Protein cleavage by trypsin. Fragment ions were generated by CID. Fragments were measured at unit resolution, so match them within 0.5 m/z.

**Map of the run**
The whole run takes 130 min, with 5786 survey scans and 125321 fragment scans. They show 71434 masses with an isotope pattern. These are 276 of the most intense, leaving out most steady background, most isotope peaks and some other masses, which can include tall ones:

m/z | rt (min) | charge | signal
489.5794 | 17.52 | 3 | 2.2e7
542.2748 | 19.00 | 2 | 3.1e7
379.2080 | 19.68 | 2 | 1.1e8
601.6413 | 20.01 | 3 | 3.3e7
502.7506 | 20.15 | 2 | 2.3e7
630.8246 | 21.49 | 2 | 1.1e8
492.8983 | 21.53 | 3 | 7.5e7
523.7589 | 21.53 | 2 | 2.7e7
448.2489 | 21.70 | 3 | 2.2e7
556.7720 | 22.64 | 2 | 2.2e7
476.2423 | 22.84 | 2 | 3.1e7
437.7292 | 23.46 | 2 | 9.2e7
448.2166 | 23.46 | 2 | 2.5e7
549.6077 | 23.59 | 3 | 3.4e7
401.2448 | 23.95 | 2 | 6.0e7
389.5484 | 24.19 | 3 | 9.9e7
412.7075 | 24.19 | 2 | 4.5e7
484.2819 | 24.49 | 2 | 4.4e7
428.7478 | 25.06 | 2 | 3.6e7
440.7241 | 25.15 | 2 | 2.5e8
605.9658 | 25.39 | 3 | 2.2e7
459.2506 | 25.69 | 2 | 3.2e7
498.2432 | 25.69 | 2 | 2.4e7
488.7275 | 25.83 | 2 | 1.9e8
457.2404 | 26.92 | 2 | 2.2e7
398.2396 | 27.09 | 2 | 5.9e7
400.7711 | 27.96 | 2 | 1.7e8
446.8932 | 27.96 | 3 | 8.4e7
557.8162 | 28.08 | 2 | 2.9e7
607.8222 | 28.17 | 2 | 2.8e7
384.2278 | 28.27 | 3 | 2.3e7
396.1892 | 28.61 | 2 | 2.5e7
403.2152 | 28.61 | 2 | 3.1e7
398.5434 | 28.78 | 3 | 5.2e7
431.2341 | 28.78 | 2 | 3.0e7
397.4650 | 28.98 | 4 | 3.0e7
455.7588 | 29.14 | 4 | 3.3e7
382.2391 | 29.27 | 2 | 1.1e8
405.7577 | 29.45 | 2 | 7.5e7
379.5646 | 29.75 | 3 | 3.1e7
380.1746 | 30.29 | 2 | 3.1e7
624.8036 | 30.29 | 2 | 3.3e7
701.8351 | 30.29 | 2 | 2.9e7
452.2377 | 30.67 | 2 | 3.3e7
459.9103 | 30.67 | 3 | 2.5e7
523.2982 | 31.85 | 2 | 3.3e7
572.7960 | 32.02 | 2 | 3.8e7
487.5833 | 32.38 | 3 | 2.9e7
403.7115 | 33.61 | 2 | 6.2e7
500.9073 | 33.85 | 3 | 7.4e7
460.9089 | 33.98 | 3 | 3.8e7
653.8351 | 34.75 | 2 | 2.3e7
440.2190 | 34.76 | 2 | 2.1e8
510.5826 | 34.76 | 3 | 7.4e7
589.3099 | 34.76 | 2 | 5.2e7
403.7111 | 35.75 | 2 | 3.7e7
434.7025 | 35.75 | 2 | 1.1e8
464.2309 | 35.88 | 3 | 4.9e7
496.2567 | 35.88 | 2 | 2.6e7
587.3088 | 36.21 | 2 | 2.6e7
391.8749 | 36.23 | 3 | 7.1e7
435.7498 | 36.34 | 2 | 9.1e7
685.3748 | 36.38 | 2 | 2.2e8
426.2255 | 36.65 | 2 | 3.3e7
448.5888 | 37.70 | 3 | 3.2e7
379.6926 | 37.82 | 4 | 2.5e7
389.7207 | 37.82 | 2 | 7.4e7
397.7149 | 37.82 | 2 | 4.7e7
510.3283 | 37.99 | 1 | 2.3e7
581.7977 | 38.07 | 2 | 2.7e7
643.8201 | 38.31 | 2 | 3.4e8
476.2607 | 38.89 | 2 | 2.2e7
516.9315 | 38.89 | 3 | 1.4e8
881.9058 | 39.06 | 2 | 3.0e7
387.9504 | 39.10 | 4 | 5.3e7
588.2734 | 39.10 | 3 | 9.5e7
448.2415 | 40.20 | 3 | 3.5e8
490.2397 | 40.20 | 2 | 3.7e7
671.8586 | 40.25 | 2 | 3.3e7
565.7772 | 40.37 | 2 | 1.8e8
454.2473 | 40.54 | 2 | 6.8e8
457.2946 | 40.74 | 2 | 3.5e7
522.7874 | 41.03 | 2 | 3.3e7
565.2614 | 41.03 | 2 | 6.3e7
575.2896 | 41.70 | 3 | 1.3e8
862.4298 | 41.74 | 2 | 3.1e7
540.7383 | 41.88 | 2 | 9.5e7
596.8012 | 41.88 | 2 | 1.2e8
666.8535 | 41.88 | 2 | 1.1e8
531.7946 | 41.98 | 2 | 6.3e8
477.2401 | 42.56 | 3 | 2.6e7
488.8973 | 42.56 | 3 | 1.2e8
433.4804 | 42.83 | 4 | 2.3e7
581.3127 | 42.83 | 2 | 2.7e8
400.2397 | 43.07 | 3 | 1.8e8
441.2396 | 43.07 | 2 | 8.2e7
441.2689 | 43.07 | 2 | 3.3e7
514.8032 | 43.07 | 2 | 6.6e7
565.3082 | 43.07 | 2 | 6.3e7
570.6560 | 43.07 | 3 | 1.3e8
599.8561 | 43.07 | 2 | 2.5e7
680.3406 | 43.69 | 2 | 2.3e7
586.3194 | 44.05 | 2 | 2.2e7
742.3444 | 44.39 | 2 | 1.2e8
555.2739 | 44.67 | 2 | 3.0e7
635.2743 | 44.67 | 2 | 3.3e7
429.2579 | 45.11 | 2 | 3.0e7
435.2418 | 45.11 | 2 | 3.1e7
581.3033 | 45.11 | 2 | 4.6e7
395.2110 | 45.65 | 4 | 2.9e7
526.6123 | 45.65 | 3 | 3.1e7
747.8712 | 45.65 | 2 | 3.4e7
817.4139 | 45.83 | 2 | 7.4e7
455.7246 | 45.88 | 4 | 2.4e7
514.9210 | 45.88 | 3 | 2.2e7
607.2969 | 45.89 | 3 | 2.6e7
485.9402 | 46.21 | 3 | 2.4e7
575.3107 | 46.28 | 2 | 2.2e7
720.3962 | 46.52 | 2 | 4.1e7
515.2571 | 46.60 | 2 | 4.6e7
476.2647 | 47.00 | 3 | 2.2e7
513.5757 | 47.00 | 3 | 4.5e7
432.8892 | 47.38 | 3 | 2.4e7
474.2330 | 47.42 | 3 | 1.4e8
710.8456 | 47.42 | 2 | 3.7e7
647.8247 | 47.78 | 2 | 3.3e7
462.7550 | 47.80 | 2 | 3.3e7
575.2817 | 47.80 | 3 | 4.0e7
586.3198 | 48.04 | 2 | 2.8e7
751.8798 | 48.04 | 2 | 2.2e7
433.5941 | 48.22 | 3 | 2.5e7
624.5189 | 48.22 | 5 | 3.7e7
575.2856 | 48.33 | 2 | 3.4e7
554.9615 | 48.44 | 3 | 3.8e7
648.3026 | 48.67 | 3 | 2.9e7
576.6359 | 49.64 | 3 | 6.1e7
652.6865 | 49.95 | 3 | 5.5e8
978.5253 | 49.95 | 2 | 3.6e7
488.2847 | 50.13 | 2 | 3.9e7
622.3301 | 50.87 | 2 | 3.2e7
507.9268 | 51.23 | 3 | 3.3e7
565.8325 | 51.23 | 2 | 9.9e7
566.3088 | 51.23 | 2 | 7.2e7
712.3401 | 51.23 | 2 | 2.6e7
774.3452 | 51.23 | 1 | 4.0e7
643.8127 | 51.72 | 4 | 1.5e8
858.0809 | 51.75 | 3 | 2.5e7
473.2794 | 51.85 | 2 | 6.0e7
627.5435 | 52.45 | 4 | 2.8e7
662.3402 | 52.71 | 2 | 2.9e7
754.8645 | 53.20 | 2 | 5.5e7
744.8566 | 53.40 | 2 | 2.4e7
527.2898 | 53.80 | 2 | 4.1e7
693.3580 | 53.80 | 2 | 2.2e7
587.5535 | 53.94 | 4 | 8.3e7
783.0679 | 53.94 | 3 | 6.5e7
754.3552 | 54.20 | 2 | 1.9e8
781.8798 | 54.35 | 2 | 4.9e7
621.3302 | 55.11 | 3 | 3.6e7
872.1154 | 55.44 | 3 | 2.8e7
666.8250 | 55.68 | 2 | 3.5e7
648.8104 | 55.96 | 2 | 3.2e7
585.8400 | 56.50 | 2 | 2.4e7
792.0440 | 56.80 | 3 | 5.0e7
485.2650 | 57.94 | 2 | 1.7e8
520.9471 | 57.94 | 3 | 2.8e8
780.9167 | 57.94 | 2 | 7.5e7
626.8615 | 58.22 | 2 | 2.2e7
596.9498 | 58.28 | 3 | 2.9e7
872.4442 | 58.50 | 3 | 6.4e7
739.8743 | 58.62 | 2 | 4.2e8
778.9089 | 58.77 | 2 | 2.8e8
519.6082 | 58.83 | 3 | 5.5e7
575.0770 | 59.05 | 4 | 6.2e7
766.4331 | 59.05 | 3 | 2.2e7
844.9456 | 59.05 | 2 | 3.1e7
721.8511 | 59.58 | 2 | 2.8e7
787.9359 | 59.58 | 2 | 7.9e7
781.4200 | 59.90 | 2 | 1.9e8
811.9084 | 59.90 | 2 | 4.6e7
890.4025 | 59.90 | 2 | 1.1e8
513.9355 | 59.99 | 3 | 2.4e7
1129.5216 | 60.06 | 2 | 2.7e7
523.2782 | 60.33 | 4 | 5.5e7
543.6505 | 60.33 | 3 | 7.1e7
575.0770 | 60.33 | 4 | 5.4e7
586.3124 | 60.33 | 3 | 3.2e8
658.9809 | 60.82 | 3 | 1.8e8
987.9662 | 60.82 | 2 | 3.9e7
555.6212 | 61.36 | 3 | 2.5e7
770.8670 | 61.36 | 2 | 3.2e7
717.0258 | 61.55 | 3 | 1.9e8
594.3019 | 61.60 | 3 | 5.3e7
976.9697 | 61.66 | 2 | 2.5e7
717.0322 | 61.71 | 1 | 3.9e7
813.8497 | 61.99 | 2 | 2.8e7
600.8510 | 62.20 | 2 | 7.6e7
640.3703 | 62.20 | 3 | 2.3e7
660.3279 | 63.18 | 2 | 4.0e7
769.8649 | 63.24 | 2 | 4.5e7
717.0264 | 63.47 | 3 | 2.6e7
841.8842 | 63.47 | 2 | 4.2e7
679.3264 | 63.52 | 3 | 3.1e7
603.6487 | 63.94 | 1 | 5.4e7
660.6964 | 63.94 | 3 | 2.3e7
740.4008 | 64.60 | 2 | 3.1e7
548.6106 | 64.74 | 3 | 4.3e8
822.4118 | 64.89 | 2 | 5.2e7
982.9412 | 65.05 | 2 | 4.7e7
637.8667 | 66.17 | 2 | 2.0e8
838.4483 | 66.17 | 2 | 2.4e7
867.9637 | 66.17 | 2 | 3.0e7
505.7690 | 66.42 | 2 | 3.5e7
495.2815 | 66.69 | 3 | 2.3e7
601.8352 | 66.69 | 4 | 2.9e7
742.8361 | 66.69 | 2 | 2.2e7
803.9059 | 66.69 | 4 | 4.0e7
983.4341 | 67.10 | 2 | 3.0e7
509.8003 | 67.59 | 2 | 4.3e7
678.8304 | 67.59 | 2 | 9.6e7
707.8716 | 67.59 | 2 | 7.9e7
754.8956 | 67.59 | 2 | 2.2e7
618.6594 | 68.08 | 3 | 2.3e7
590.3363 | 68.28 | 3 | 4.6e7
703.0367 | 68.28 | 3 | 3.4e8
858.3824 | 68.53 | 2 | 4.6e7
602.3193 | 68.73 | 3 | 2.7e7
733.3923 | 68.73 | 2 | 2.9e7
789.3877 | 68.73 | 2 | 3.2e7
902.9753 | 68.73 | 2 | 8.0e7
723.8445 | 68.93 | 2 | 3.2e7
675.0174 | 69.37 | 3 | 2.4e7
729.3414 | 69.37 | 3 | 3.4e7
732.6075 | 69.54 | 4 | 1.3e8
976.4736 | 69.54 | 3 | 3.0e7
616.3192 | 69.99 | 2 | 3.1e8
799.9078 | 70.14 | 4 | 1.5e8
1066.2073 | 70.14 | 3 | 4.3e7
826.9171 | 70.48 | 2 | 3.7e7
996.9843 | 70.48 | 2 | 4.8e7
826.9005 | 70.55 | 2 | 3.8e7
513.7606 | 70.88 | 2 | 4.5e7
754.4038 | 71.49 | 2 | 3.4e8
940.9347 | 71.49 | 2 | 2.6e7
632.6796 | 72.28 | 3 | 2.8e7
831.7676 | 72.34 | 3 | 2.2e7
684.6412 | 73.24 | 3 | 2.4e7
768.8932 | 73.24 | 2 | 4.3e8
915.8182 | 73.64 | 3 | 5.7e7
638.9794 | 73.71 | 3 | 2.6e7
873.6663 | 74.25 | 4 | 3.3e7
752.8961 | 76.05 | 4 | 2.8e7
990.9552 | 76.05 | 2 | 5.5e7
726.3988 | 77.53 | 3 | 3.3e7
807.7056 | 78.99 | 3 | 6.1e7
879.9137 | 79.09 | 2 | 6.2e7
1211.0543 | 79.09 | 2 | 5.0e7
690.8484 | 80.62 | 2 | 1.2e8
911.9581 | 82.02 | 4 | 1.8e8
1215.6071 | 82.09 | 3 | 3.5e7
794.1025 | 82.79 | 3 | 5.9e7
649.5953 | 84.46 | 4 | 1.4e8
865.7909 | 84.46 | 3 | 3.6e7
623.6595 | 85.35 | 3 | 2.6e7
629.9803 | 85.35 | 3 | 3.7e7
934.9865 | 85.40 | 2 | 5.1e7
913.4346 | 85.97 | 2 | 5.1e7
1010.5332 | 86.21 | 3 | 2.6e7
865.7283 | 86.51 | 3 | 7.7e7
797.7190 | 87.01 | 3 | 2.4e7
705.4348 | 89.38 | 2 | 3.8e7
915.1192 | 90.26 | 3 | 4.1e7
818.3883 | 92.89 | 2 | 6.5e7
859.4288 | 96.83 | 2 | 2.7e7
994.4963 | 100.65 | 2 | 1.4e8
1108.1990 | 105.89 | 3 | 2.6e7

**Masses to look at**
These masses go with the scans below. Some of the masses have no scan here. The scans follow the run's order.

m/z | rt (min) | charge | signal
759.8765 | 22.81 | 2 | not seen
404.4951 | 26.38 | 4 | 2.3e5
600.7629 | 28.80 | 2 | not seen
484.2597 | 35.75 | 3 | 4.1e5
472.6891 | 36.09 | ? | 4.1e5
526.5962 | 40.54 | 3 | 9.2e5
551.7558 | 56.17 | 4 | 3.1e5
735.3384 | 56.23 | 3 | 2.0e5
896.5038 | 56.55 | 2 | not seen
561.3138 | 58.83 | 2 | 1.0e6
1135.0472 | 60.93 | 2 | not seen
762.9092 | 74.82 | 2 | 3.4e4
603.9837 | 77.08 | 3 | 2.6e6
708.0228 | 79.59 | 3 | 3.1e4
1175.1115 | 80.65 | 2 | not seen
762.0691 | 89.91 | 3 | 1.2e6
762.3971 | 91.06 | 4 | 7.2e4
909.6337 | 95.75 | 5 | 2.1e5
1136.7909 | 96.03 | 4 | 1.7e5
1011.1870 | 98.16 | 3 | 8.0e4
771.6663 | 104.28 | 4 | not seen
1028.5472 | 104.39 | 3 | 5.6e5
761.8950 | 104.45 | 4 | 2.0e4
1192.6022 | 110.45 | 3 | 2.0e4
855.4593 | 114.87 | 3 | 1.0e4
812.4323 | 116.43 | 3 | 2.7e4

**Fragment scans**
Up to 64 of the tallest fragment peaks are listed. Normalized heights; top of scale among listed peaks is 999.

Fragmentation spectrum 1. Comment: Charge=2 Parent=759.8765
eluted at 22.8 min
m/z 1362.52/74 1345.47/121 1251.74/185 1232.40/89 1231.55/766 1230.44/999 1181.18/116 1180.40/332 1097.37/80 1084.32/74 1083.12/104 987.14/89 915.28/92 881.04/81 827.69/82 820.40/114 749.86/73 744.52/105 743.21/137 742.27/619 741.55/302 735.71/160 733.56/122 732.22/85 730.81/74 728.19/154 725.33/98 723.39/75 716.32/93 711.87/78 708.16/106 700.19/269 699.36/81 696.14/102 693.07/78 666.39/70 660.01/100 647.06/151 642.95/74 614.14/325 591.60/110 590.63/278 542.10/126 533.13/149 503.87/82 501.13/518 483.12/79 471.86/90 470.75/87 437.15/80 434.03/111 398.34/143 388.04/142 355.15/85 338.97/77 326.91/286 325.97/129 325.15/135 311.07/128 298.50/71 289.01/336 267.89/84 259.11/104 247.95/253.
Proposed sequence: [-17.0265]-QRAPPASQPAQDGGR
Confidence: 99%
Assignments: b2 (267.89); y3 (289.01); a3 (311.07); b3 (338.97); b5 (533.13); y11++ (542.10); y12++ (590.63); y7 (700.19); y9 (915.28); b11-H2O (1097.37); y12 (1180.40); b12 (1230.44); b12 isotope (1231.55)

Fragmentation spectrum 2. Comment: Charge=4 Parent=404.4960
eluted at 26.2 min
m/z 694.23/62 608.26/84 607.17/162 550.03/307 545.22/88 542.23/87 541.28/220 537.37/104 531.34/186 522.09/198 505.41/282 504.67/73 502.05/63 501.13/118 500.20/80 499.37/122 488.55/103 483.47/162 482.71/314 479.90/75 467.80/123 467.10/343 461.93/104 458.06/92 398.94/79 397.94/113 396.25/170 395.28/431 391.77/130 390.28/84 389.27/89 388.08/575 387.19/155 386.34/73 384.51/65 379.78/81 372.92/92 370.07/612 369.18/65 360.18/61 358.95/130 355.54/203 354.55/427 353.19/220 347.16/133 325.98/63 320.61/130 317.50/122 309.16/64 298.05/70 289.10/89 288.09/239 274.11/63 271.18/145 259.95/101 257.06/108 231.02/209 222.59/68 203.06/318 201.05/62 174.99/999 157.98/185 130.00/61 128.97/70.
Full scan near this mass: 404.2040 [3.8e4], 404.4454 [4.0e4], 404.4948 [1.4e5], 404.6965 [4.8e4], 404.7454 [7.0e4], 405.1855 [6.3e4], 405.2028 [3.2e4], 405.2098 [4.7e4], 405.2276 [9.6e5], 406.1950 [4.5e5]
Proposed sequence: KKPEAPPVKVPEAPK
Confidence: 99%
Assignments: b3 (354.55); y9++ (482.71); b9++ (488.55); y5 (541.28); y5 isotope (542.23)

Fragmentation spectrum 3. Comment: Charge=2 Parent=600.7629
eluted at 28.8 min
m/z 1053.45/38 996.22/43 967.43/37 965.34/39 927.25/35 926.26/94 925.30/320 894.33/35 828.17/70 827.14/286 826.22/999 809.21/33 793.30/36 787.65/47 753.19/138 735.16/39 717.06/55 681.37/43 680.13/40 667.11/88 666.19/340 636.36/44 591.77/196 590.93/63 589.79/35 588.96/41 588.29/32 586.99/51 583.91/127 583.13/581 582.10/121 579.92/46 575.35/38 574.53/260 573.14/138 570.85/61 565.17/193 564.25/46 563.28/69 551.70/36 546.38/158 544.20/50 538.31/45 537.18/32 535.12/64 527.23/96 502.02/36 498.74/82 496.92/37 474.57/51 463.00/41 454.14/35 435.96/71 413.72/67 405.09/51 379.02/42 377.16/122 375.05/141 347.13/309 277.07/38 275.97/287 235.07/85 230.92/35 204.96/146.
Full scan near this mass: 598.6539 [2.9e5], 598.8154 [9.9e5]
Proposed sequence: FGAVC[+57.0215]TC[+57.0215]TER
Confidence: 99%
Assignments: b2 (204.96); b3 (275.97); a4 (347.13); b4 (375.05); y3 (405.09); y6++ (413.72); y8++ (498.74); y9++ (527.23); b5 (535.12); y4 (565.17); prec-H2O++ (591.77); y5 (666.19); y5 isotope (667.11); y6-NH3 (809.21); y6 (826.22); y6 isotope (827.14); y7 (925.30); y7 isotope (926.26); y9 (1053.45)

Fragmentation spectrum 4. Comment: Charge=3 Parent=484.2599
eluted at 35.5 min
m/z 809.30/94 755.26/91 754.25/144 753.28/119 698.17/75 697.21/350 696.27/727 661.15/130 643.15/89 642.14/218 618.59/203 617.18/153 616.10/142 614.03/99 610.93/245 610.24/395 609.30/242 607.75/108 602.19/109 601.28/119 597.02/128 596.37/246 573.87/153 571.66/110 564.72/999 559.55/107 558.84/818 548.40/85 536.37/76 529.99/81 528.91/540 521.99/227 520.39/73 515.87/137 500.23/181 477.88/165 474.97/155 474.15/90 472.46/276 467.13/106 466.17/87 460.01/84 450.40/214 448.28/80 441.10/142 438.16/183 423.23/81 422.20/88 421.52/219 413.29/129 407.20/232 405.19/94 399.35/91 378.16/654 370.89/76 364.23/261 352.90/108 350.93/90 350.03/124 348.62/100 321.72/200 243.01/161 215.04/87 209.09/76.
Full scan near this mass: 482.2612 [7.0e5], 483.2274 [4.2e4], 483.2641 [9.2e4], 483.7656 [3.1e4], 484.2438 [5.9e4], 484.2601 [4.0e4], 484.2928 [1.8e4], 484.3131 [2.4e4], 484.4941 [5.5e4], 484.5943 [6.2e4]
Proposed sequence: RNQENISSVLYK
Confidence: 98%
Assignments: a2 (243.01); b5++ (321.72); y6++ (348.62); b6++ (378.16); y7++ or y3-H2O (405.19); b7++ (421.52); y5 (609.30); b5 (642.14); b5 isotope (643.15); y6 (696.27); y6 isotope (697.21); y7 (809.30)

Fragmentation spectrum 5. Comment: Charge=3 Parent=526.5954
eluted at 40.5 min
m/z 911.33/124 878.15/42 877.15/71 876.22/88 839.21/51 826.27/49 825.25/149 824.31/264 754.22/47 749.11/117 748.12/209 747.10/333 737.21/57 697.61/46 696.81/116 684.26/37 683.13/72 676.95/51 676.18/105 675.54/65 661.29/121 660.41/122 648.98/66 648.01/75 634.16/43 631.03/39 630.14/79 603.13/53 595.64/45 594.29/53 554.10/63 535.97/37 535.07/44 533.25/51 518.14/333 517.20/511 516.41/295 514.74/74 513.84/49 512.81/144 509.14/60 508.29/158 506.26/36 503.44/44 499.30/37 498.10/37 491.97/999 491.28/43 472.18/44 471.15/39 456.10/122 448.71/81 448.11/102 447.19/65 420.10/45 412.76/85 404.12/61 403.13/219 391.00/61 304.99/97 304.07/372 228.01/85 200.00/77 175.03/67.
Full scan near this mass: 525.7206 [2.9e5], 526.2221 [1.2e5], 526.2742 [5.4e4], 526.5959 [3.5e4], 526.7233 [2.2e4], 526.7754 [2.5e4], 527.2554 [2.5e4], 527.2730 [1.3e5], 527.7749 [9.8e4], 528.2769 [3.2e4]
Proposed sequence: RELPAEQAEYCIR
Confidence: 99%
Assignments: y1 (175.03); b7++ (412.76); b8++ (448.11); y8++ (506.26); b9++ (512.81); b10++ (594.29); y6 (754.22); b7 (824.31); b7 isotope (825.25)

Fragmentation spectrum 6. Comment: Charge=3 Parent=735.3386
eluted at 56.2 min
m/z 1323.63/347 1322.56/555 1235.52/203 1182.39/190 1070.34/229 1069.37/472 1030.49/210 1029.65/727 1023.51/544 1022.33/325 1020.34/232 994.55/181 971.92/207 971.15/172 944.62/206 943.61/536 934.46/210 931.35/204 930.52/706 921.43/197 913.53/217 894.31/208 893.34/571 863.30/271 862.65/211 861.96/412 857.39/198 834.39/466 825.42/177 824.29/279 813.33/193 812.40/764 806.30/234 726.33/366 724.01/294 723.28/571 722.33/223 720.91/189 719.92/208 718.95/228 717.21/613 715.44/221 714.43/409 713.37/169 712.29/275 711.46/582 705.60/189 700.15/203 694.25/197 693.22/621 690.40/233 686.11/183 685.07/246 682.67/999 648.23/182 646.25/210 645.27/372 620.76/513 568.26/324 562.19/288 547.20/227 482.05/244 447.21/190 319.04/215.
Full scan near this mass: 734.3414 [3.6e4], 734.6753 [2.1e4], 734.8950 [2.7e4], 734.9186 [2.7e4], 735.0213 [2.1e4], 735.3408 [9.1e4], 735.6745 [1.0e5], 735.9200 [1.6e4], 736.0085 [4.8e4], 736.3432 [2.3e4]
Proposed sequence: ASGEHVTEEEIESLMKDGDK
Confidence: 99%
Assignments: y3 (319.04); y8++ (447.21); b5 (482.05); y5 (562.19); y10++ (568.26); y16+++ (620.76); y18+++ (682.67); y6 (693.22); y6 isotope (694.25); b13++ (700.15); y7 (806.30); y14++ (812.40); y15++ (861.96); y8 (893.34); y8 isotope (894.31); y16-H2O++ (921.43); y16++ (930.52); b17-H2O++ (934.46); b17++ (943.61); b18++ (971.92); b19-H2O++ (1020.34); y9 (1022.33); y18++ (1023.51); b19++ (1029.65); b10 (1069.37); b10 isotope (1070.34); b11 (1182.39)

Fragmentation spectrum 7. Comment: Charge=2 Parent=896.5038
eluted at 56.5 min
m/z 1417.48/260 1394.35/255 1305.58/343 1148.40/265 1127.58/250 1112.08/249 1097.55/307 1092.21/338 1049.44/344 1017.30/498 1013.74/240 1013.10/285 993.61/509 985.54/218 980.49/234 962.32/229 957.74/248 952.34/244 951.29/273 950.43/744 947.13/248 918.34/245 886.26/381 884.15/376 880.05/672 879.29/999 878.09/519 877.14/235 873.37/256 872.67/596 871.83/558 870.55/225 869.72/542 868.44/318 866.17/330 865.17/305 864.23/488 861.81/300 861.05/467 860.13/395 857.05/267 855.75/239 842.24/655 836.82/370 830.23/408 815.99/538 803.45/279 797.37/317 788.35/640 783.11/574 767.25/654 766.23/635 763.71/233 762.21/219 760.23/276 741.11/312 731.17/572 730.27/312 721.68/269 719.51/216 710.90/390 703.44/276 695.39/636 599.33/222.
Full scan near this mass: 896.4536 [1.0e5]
Proposed sequence: SSSAPLSLVALAPHSVQK
Confidence: 90%
Assignments: y6 (695.39); y14++ (730.27); y7 (766.23); b9 (842.24); y8 (879.29); y9 (950.43); y9 isotope (951.29); y10 (1049.44); b12 (1097.55)

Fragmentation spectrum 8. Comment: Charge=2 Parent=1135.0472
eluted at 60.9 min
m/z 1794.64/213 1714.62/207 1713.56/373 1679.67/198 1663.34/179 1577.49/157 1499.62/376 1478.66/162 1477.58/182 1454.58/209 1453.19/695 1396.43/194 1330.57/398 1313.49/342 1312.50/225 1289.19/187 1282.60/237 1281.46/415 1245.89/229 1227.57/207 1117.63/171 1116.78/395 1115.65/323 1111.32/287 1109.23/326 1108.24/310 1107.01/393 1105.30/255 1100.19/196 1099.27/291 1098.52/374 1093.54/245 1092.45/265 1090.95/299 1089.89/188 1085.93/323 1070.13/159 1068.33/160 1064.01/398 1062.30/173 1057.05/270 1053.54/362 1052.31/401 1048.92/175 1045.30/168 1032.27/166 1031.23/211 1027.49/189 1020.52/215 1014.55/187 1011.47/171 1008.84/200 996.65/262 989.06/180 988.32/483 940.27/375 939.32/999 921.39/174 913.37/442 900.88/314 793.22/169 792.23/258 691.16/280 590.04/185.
Proposed sequence: IVNDNPYGN[+0.9840]GTAIFTTN[+0.9840]GATAR
Confidence: 80%
Assignments: y6 (590.04); y7 (691.16); y8 (792.23); y8 isotope (793.22); y9 (939.32); y9 isotope (940.27); b9 (988.32); b10 (1045.30); y10 (1052.31); y13 (1281.46); y13 isotope (1282.60); b13-H2O (1312.50); b13-NH3 (1313.49); b13 (1330.57); y14 (1396.43); b14 (1477.58); b14 isotope (1478.66); b16 (1679.67); y17 (1713.56); y17 isotope (1714.62); b17 (1794.64)

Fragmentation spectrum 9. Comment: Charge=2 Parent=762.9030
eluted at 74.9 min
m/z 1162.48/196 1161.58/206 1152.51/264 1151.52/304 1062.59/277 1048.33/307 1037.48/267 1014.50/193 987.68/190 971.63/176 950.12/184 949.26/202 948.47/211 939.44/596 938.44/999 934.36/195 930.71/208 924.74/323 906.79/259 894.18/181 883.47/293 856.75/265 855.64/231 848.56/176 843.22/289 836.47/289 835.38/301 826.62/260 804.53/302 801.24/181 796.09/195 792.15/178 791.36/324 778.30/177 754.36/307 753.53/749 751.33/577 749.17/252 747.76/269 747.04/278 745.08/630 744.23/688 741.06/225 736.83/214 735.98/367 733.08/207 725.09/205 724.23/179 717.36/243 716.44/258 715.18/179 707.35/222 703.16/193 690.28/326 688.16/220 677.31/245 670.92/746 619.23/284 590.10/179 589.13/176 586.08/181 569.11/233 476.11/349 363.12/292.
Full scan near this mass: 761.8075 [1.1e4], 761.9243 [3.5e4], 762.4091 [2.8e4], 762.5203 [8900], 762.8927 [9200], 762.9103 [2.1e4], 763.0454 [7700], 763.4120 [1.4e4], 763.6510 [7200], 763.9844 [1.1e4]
Proposed sequence: GTDVNVFTTILTSR isolated at M+1
Confidence: 80%
Alternative assignments: GTDVN[+0.9840]VFTTILTSR, probability 5%
Assignments (first sequence): y3 (363.12); y4 (476.11); b6-NH3 (569.11); b6 (586.08); y5 (589.13); y6 (690.28); b7-H2O (715.18); prec-H2O++ (753.53); y7 (791.36); y8 (938.44); y8 isotope (939.44); y9 (1037.48); b10 (1048.33); y10 (1151.52); y10 isotope (1152.51); b11 (1161.58)

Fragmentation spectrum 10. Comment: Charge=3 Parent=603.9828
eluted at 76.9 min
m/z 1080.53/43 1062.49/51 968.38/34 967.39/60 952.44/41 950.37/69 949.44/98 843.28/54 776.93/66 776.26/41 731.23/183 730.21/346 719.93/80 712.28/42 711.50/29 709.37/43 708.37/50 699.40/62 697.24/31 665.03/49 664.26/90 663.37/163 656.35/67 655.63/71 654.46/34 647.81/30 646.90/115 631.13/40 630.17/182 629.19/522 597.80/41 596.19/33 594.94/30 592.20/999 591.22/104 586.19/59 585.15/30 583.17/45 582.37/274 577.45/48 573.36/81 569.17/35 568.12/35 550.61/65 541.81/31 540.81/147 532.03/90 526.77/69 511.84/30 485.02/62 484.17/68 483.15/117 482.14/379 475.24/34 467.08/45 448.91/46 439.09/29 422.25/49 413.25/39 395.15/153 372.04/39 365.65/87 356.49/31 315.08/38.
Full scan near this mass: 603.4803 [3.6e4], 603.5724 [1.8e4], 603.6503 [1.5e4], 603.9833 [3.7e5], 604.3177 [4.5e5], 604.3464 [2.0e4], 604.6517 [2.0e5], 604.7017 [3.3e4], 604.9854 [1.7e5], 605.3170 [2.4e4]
Proposed sequence: unassigned

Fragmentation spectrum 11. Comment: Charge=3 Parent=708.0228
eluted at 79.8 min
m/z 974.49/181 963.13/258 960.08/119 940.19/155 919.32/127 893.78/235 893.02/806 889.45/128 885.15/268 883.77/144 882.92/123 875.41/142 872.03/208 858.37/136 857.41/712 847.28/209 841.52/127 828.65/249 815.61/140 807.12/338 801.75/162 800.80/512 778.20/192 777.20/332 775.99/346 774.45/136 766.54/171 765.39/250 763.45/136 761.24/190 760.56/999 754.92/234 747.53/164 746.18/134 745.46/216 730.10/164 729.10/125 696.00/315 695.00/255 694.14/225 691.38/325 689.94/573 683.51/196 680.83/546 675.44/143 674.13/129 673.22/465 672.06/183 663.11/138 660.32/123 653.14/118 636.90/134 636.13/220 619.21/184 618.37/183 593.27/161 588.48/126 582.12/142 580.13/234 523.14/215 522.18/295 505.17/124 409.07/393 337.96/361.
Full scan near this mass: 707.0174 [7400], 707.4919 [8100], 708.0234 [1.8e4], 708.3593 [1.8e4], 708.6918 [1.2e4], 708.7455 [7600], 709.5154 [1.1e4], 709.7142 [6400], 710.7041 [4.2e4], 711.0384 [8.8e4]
Proposed sequence: VHESLYC[+57.0215]AAGAWALALAYR
Confidence: 99%
Assignments: y2 (337.96); y3 (409.07); y4 (522.18); b11++ (580.13); y5 (593.27); b12++ (673.22); b6 (729.10); b14++ (765.39); b15++ (800.80); b16++ (857.41); b17++ (893.02); b18++ (974.49)

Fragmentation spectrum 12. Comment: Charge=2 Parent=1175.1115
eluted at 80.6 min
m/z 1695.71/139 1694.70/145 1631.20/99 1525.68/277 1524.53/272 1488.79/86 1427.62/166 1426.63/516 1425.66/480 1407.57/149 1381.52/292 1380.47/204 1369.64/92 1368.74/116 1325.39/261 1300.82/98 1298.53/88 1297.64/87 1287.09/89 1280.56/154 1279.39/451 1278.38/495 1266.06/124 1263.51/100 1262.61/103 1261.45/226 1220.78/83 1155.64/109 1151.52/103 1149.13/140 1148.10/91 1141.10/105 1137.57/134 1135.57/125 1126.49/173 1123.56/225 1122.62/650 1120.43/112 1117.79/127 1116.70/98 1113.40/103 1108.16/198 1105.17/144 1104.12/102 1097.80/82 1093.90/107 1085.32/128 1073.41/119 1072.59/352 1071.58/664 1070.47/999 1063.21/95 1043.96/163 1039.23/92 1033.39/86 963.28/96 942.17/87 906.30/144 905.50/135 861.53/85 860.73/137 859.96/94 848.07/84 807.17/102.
Proposed sequence: NFYGGN[+0.9840]GIVGAQVPLGAGIALAC[+57.0215]K isolated at M+1
Confidence: 75%
Assignments: b8-NH3 (807.17); y18++ (848.07); b9-NH3 (906.30); b10-NH3 (963.28); b11-H2O (1033.39); y22++ (1043.96); y11 (1070.47); y11 isotope (1071.58); b13-NH3 (1261.45); b13-NH3 isotope (1262.61); b13 (1278.38); b13 isotope (1279.39); y13 (1297.64); y13 isotope (1298.53); y14 (1368.74); y14 isotope (1369.64); y15 (1425.66); y15 isotope (1426.63); y16 (1524.53); y16 isotope (1525.68); y18 (1694.70); y18 isotope (1695.71)

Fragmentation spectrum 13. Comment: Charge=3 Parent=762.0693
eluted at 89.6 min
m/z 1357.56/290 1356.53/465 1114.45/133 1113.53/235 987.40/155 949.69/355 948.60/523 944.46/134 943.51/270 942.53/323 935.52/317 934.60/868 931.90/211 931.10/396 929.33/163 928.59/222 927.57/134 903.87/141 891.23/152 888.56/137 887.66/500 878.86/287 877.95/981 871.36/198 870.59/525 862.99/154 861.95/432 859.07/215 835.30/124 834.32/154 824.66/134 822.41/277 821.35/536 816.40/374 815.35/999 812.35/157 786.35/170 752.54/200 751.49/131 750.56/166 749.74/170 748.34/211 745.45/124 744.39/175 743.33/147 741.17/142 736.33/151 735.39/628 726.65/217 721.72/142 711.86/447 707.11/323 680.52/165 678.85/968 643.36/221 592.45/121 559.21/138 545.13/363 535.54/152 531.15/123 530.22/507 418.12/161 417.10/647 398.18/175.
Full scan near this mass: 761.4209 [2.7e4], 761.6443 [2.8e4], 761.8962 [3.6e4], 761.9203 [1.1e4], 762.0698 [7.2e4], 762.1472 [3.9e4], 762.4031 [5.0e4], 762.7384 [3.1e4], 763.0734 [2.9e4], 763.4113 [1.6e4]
Proposed sequence: VGIGAFPTEQINEIGDLLQNR
Confidence: 99%
Assignments: b5 (398.18); y3 (417.10); y3 isotope (418.12); y4 (530.22); y4 isotope (531.15); b6 (545.13); y5 (643.36); b13++ (678.85); y12++ (707.11); b14++ (735.39); b8 (743.33); b16-H2O++ (812.35); y7 (815.35); y7 isotope (816.40); b16++ (821.35); y15++ (870.59); b17++ (877.95); b18++ (934.60); b11 (1113.53); b11 isotope (1114.45); b13 (1356.53); b13 isotope (1357.56)

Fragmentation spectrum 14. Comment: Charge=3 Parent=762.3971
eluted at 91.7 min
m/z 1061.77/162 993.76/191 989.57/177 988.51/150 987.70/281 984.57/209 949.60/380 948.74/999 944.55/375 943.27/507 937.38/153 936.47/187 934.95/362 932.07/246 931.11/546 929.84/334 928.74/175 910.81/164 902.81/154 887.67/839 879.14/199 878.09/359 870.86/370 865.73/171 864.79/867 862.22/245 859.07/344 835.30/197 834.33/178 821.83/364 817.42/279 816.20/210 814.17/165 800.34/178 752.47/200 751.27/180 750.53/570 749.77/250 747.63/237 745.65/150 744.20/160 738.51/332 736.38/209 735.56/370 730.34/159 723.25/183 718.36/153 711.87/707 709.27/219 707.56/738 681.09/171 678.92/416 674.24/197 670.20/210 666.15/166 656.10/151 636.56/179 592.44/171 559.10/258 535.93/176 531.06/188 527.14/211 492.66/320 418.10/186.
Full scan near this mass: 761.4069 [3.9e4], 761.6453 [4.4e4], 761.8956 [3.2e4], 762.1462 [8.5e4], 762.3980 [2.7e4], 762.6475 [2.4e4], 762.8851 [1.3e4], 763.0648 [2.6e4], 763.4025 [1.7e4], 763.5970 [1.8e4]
Compared with scan 13, this peptide measures about 0.98 Da heavier. The peaks in common include that scan's b13++, b14++, b16++, b17++, b18++, y12++ and y15++.
Proposed sequence: VGIGAFPTEQINEIGDLLQN[+0.9840]R
Confidence: 55%
Alternative assignments: VGIGAFPTEQINEIGDLLQ[+0.9840]NR, probability 25%
Assignments (first sequence): y3 (418.10); b13++ (678.92); y12++ (707.56); b14++ (735.56); b16++ (821.83); y15++ (870.86); b17++ (878.09); b18++ (934.95); y16++ (944.55)

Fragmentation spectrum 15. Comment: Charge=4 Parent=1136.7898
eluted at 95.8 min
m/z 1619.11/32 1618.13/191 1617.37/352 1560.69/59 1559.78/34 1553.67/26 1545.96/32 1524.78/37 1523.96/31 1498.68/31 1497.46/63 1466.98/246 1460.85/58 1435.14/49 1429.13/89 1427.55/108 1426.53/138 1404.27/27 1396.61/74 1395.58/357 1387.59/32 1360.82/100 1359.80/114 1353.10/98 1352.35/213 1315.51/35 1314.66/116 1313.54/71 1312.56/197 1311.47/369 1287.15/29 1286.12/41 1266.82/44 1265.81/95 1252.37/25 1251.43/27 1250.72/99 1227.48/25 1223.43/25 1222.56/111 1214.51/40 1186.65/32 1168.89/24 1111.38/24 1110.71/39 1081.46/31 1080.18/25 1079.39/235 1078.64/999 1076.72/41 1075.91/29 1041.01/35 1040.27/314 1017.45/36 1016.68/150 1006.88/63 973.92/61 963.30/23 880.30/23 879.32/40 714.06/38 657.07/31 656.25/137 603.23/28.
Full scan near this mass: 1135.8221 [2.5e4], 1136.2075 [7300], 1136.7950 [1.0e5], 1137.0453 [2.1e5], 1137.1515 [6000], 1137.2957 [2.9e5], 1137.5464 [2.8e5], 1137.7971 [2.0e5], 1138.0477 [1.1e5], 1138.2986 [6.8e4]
Proposed sequence: KLKPESMYETWEDDLDGIHIVAFAEEADPDGYEFLETLK
Confidence: 90%
Assignments: y5 (603.23); y11++ (656.25); y7 (879.32); y7 isotope (880.30); b26+++ (1016.68); b27+++ (1040.27); b18++ (1075.91); b28+++ (1078.64); y9-H2O (1081.46); y10 (1214.51); b32+++ (1222.56); b21++ (1250.72); b33+++ (1265.81); b22++ (1286.12); y11 (1311.47); y11 isotope (1312.56); b34+++ (1314.66); b35+++ (1352.35); b23++ (1359.80); b24++ or b36+++ (1395.58); y12 (1426.53); y12 isotope (1427.55); b37+++ or y37-H2O+++ (1429.13); y13 (1497.46); b27++ (1559.78); b28++ (1617.37)

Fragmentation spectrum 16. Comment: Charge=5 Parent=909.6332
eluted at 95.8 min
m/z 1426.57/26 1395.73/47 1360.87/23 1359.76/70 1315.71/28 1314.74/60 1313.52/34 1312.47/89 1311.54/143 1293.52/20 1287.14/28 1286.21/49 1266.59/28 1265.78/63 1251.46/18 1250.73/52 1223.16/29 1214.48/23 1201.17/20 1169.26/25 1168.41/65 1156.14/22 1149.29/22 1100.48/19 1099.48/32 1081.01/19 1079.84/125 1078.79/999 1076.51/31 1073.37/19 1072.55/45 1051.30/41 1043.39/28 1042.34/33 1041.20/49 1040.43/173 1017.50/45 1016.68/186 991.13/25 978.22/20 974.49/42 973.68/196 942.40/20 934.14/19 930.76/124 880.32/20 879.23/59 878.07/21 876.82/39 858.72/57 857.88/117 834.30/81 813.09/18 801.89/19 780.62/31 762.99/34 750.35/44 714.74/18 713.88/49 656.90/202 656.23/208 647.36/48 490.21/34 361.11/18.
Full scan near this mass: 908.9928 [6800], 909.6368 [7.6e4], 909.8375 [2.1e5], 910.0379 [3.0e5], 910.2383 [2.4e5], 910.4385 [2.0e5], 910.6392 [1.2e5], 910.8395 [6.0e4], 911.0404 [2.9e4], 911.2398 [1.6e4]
The same neutral mass as scan 15, in a different charge state and at about the same time. Shared peaks include that scan's b23++, b26+++, b27+++, b28+++, y10, y11, y11++ and y12.
Proposed sequence: KLKPESMYETWEDDLDGIHIVAFAEEADPDGYEFLETLK
Confidence: 99%
Assignments: y4 (490.21); y11++ (656.23); y12++ (713.88); y6 (750.35); b21+++ (834.30); b22+++ (857.88); b24+++ (930.76); b25+++ (973.68); b16++ (991.13); b26+++ (1016.68); b27+++ (1040.43); y19++ (1072.55); b28+++ (1078.79); y9 (1099.48); y9 isotope (1100.48); b20++ (1201.17); y10 (1214.48); b21++ (1250.73); b22++ (1286.21); y11 (1311.54); y11 isotope (1312.47); b23++ (1359.76); y12 (1426.57)

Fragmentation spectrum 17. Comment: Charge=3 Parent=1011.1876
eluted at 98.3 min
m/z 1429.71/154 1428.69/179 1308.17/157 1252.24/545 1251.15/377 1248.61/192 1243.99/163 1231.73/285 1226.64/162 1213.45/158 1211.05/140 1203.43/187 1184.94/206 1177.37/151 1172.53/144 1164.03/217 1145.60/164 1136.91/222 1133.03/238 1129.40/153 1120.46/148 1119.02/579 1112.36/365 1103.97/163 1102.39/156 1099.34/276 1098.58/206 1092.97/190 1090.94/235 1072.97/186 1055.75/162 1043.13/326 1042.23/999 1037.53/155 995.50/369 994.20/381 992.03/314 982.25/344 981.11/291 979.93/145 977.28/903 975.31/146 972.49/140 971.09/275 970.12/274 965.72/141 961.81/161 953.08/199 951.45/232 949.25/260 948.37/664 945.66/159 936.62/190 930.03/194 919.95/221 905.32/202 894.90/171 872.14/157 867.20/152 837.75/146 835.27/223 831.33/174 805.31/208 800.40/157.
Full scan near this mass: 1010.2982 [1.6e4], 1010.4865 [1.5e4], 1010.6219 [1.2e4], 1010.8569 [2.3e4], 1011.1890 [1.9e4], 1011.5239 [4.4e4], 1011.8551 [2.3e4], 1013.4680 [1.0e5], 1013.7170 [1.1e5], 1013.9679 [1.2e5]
Proposed sequence: none found

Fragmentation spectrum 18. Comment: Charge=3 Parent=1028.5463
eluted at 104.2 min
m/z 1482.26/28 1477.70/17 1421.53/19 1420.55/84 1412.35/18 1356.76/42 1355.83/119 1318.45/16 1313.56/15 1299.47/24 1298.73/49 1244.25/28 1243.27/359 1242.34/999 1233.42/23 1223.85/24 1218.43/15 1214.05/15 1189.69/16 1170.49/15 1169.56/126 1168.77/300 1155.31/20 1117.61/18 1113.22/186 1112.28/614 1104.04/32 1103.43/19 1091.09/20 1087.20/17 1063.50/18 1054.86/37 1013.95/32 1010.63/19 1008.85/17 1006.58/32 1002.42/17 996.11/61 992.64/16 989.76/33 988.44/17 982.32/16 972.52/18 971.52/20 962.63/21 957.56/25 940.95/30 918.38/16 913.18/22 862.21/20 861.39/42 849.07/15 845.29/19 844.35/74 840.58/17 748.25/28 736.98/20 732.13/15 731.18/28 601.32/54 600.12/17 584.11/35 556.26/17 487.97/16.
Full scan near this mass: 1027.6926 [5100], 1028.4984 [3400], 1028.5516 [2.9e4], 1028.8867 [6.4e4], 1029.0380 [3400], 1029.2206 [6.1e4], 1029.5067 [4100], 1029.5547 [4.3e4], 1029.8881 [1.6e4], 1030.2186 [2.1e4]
Proposed sequence: MLENIFLPVFEATINPQAHPDLSVFLK
Confidence: 98%
Assignments: b5 (601.32); b6 (748.25); b7-NH3 (844.35); b7-NH3 isotope (845.29); b7 (861.39); b7 isotope (862.21); y18++ (1013.95); y20++ (1112.28); y21++ (1168.77); y22++ (1242.34); y23++ (1298.73); y24++ (1355.83); y25++ (1420.55)

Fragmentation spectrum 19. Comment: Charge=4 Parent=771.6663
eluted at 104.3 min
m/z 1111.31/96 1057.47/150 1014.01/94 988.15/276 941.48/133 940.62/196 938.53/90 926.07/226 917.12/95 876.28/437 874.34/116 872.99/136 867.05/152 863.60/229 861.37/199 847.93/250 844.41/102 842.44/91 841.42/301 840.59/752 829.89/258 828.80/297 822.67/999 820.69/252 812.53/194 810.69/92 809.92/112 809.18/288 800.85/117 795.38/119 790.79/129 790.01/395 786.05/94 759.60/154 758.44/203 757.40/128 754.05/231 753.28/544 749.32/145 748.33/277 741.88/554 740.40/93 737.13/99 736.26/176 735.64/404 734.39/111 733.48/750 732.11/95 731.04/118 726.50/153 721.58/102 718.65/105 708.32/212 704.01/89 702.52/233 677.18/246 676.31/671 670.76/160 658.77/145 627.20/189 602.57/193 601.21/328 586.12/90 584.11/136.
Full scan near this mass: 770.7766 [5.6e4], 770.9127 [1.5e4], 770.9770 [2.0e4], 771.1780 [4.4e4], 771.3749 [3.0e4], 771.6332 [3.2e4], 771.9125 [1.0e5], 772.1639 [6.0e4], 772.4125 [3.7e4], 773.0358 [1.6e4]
The same neutral mass as scan 18, in a different charge state and at about the same time. The peaks in common include scan 18's b5, b6, b7 and y18++.
Proposed sequence: MLENIFLPVFEATINPQAHPDLSVFLK
Confidence: 90%
Assignments: b5 (601.21); y18+++ or y12++ (676.31); y13++ (733.48); y20+++ (741.88); b6 (748.33); b6 isotope (749.32); b13++ (753.28); y14++ (790.01); b14++ (809.92); y15++ (840.59); b7 (861.37); b15++ or y16-H2O++ (867.05); y16++ (876.28); y17++ or b8-H2O (940.62); y18++ (1014.01); b9 (1057.47)

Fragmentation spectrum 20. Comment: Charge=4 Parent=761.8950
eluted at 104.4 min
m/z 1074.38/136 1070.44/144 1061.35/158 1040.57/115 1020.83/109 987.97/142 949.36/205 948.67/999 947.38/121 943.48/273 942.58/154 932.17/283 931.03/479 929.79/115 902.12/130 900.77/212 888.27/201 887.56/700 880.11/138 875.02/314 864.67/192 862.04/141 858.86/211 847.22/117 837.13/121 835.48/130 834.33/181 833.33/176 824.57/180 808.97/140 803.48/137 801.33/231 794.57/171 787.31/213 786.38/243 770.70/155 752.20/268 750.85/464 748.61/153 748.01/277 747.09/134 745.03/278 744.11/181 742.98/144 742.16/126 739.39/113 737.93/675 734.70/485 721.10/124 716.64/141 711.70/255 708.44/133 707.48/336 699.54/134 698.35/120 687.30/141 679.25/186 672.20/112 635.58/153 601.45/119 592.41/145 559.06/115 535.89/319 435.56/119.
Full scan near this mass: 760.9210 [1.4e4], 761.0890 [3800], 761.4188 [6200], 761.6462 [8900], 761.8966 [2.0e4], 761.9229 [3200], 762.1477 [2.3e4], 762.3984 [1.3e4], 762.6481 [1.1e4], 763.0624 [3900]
Proposed sequence: TVPPAVTGVTFLSGGQSEEEASINLNAINK isolated at M+1
Confidence: 90%
Assignments: b11++ (535.89); y7 (786.38); y16++ (858.86); y17++ (887.56); b19++ (929.79); y18++ (931.03); y20++ (1061.35); b11 (1070.44)

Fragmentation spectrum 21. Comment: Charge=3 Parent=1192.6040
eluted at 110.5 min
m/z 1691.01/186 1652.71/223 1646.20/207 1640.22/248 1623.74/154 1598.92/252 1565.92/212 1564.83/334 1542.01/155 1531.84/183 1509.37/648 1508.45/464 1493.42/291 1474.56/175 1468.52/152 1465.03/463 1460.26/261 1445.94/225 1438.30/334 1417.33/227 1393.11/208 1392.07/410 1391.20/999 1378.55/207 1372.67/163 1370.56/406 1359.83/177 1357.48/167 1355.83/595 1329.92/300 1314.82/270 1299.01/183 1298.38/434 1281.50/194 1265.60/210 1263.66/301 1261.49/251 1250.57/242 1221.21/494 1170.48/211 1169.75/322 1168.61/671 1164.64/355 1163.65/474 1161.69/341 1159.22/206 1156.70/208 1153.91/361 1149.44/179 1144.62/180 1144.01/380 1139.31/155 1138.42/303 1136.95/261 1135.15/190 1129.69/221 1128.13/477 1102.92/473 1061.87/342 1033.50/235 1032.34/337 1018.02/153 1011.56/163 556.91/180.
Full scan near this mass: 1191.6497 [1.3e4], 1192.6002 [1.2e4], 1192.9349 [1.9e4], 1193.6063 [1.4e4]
Proposed sequence: IGLYLSFADGVLAFYDASNPDVLTPIFSFHER isolated at M+1
Confidence: 90%
Assignments: y8 (1032.34); y8 isotope (1033.50); y19++ (1128.13); y20++ (1163.65); y23++ (1298.38); y24++ (1355.83); y25++ (1391.20); y26++ (1465.03); y27++ (1508.45); y28++ (1564.83); y29++ (1646.20)

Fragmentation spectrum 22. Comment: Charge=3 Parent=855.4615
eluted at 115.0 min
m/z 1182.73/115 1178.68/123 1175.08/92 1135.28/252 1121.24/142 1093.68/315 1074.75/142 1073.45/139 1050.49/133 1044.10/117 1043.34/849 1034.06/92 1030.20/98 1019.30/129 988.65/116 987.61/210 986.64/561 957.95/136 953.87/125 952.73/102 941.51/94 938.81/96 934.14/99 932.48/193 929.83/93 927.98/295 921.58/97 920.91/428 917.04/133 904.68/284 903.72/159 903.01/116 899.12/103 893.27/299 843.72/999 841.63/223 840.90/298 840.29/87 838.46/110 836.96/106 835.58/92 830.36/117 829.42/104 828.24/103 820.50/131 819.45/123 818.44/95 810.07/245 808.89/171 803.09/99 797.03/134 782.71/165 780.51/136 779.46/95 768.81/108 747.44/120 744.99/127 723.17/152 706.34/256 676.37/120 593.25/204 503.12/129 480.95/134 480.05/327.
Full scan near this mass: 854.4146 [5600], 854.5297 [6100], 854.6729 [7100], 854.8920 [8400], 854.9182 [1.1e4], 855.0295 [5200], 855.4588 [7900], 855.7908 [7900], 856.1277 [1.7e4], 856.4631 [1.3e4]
Proposed sequence: VGYTPGVLTDATAELAVSLLLTTCR
Confidence: 90%
Assignments: y4 (480.05); y4 isotope (480.95); y5 (593.25); y6 (706.34); b15++ (744.99); b16++ (780.51); y7 (819.45); b19-H2O++ (920.91); b20++ (986.64); b21++ (1043.34); b22++ (1093.68)

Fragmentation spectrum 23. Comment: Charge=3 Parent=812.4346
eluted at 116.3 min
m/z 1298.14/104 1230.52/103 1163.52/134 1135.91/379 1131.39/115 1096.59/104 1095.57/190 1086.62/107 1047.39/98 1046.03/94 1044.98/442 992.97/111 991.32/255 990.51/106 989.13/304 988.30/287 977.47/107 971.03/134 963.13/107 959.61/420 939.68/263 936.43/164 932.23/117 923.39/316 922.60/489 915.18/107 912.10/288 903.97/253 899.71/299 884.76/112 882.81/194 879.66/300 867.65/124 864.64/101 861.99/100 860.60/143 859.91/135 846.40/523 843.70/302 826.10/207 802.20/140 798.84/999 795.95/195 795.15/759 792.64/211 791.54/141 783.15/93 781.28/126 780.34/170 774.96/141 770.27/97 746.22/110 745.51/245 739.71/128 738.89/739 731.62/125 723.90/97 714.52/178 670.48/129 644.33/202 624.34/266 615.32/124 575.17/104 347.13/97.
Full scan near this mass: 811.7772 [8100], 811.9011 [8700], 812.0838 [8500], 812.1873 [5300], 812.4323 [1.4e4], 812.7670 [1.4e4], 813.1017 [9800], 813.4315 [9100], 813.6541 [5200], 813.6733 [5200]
Proposed sequence: LDQAGEVLYQACNAITTAILTVK
Confidence: 90%
Assignments: y3 (347.13); y12++ (624.34); y6 (644.33); y14++ (723.90); b14++ (738.89); y7 (745.51); b15++ (795.15); y8 (846.40); y16++ (861.99); b18++ (932.23); y9 (959.61); b19++ (988.30); b20++ (1044.98); b21-H2O++ (1086.62); b22-H2O++ (1135.91)

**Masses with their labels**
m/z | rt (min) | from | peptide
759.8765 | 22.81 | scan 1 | [-17.0265]-QRAPPASQPAQDGGR
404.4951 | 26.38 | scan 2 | KKPEAPPVKVPEAPK
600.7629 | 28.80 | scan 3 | FGAVC[+57.0215]TC[+57.0215]TER
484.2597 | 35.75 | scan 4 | RNQENISSVLYK
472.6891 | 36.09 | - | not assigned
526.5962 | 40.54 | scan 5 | RELPAEQAEYCIR
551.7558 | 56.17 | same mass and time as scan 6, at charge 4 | ASGEHVTEEEIESLMKDGDK
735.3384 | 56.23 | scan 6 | ASGEHVTEEEIESLMKDGDK
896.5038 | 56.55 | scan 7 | SSSAPLSLVALAPHSVQK
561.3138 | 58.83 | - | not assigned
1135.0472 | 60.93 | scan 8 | IVNDNPYGN[+0.9840]GTAIFTTN[+0.9840]GATAR (uncertain)
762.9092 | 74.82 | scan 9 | GTDVNVFTTILTSR isolated at M+1 (uncertain)
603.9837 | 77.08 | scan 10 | not assigned
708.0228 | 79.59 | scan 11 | VHESLYC[+57.0215]AAGAWALALAYR
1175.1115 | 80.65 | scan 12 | NFYGGN[+0.9840]GIVGAQVPLGAGIALAC[+57.0215]K isolated at M+1 (uncertain)
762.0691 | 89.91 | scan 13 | VGIGAFPTEQINEIGDLLQNR
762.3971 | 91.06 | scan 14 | VGIGAFPTEQINEIGDLLQN[+0.9840]R (uncertain)
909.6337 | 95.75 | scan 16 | KLKPESMYETWEDDLDGIHIVAFAEEADPDGYEFLETLK
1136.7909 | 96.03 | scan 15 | KLKPESMYETWEDDLDGIHIVAFAEEADPDGYEFLETLK
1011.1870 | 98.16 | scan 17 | not assigned
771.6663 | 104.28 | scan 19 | MLENIFLPVFEATINPQAHPDLSVFLK
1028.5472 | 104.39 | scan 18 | MLENIFLPVFEATINPQAHPDLSVFLK
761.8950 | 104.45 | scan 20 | TVPPAVTGVTFLSGGQSEEEASINLNAINK isolated at M+1
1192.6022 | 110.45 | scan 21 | IGLYLSFADGVLAFYDASNPDVLTPIFSFHER isolated at M+1
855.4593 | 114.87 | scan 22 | VGYTPGVLTDATAELAVSLLLTTCR
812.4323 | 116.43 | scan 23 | LDQAGEVLYQACNAITTAILTVK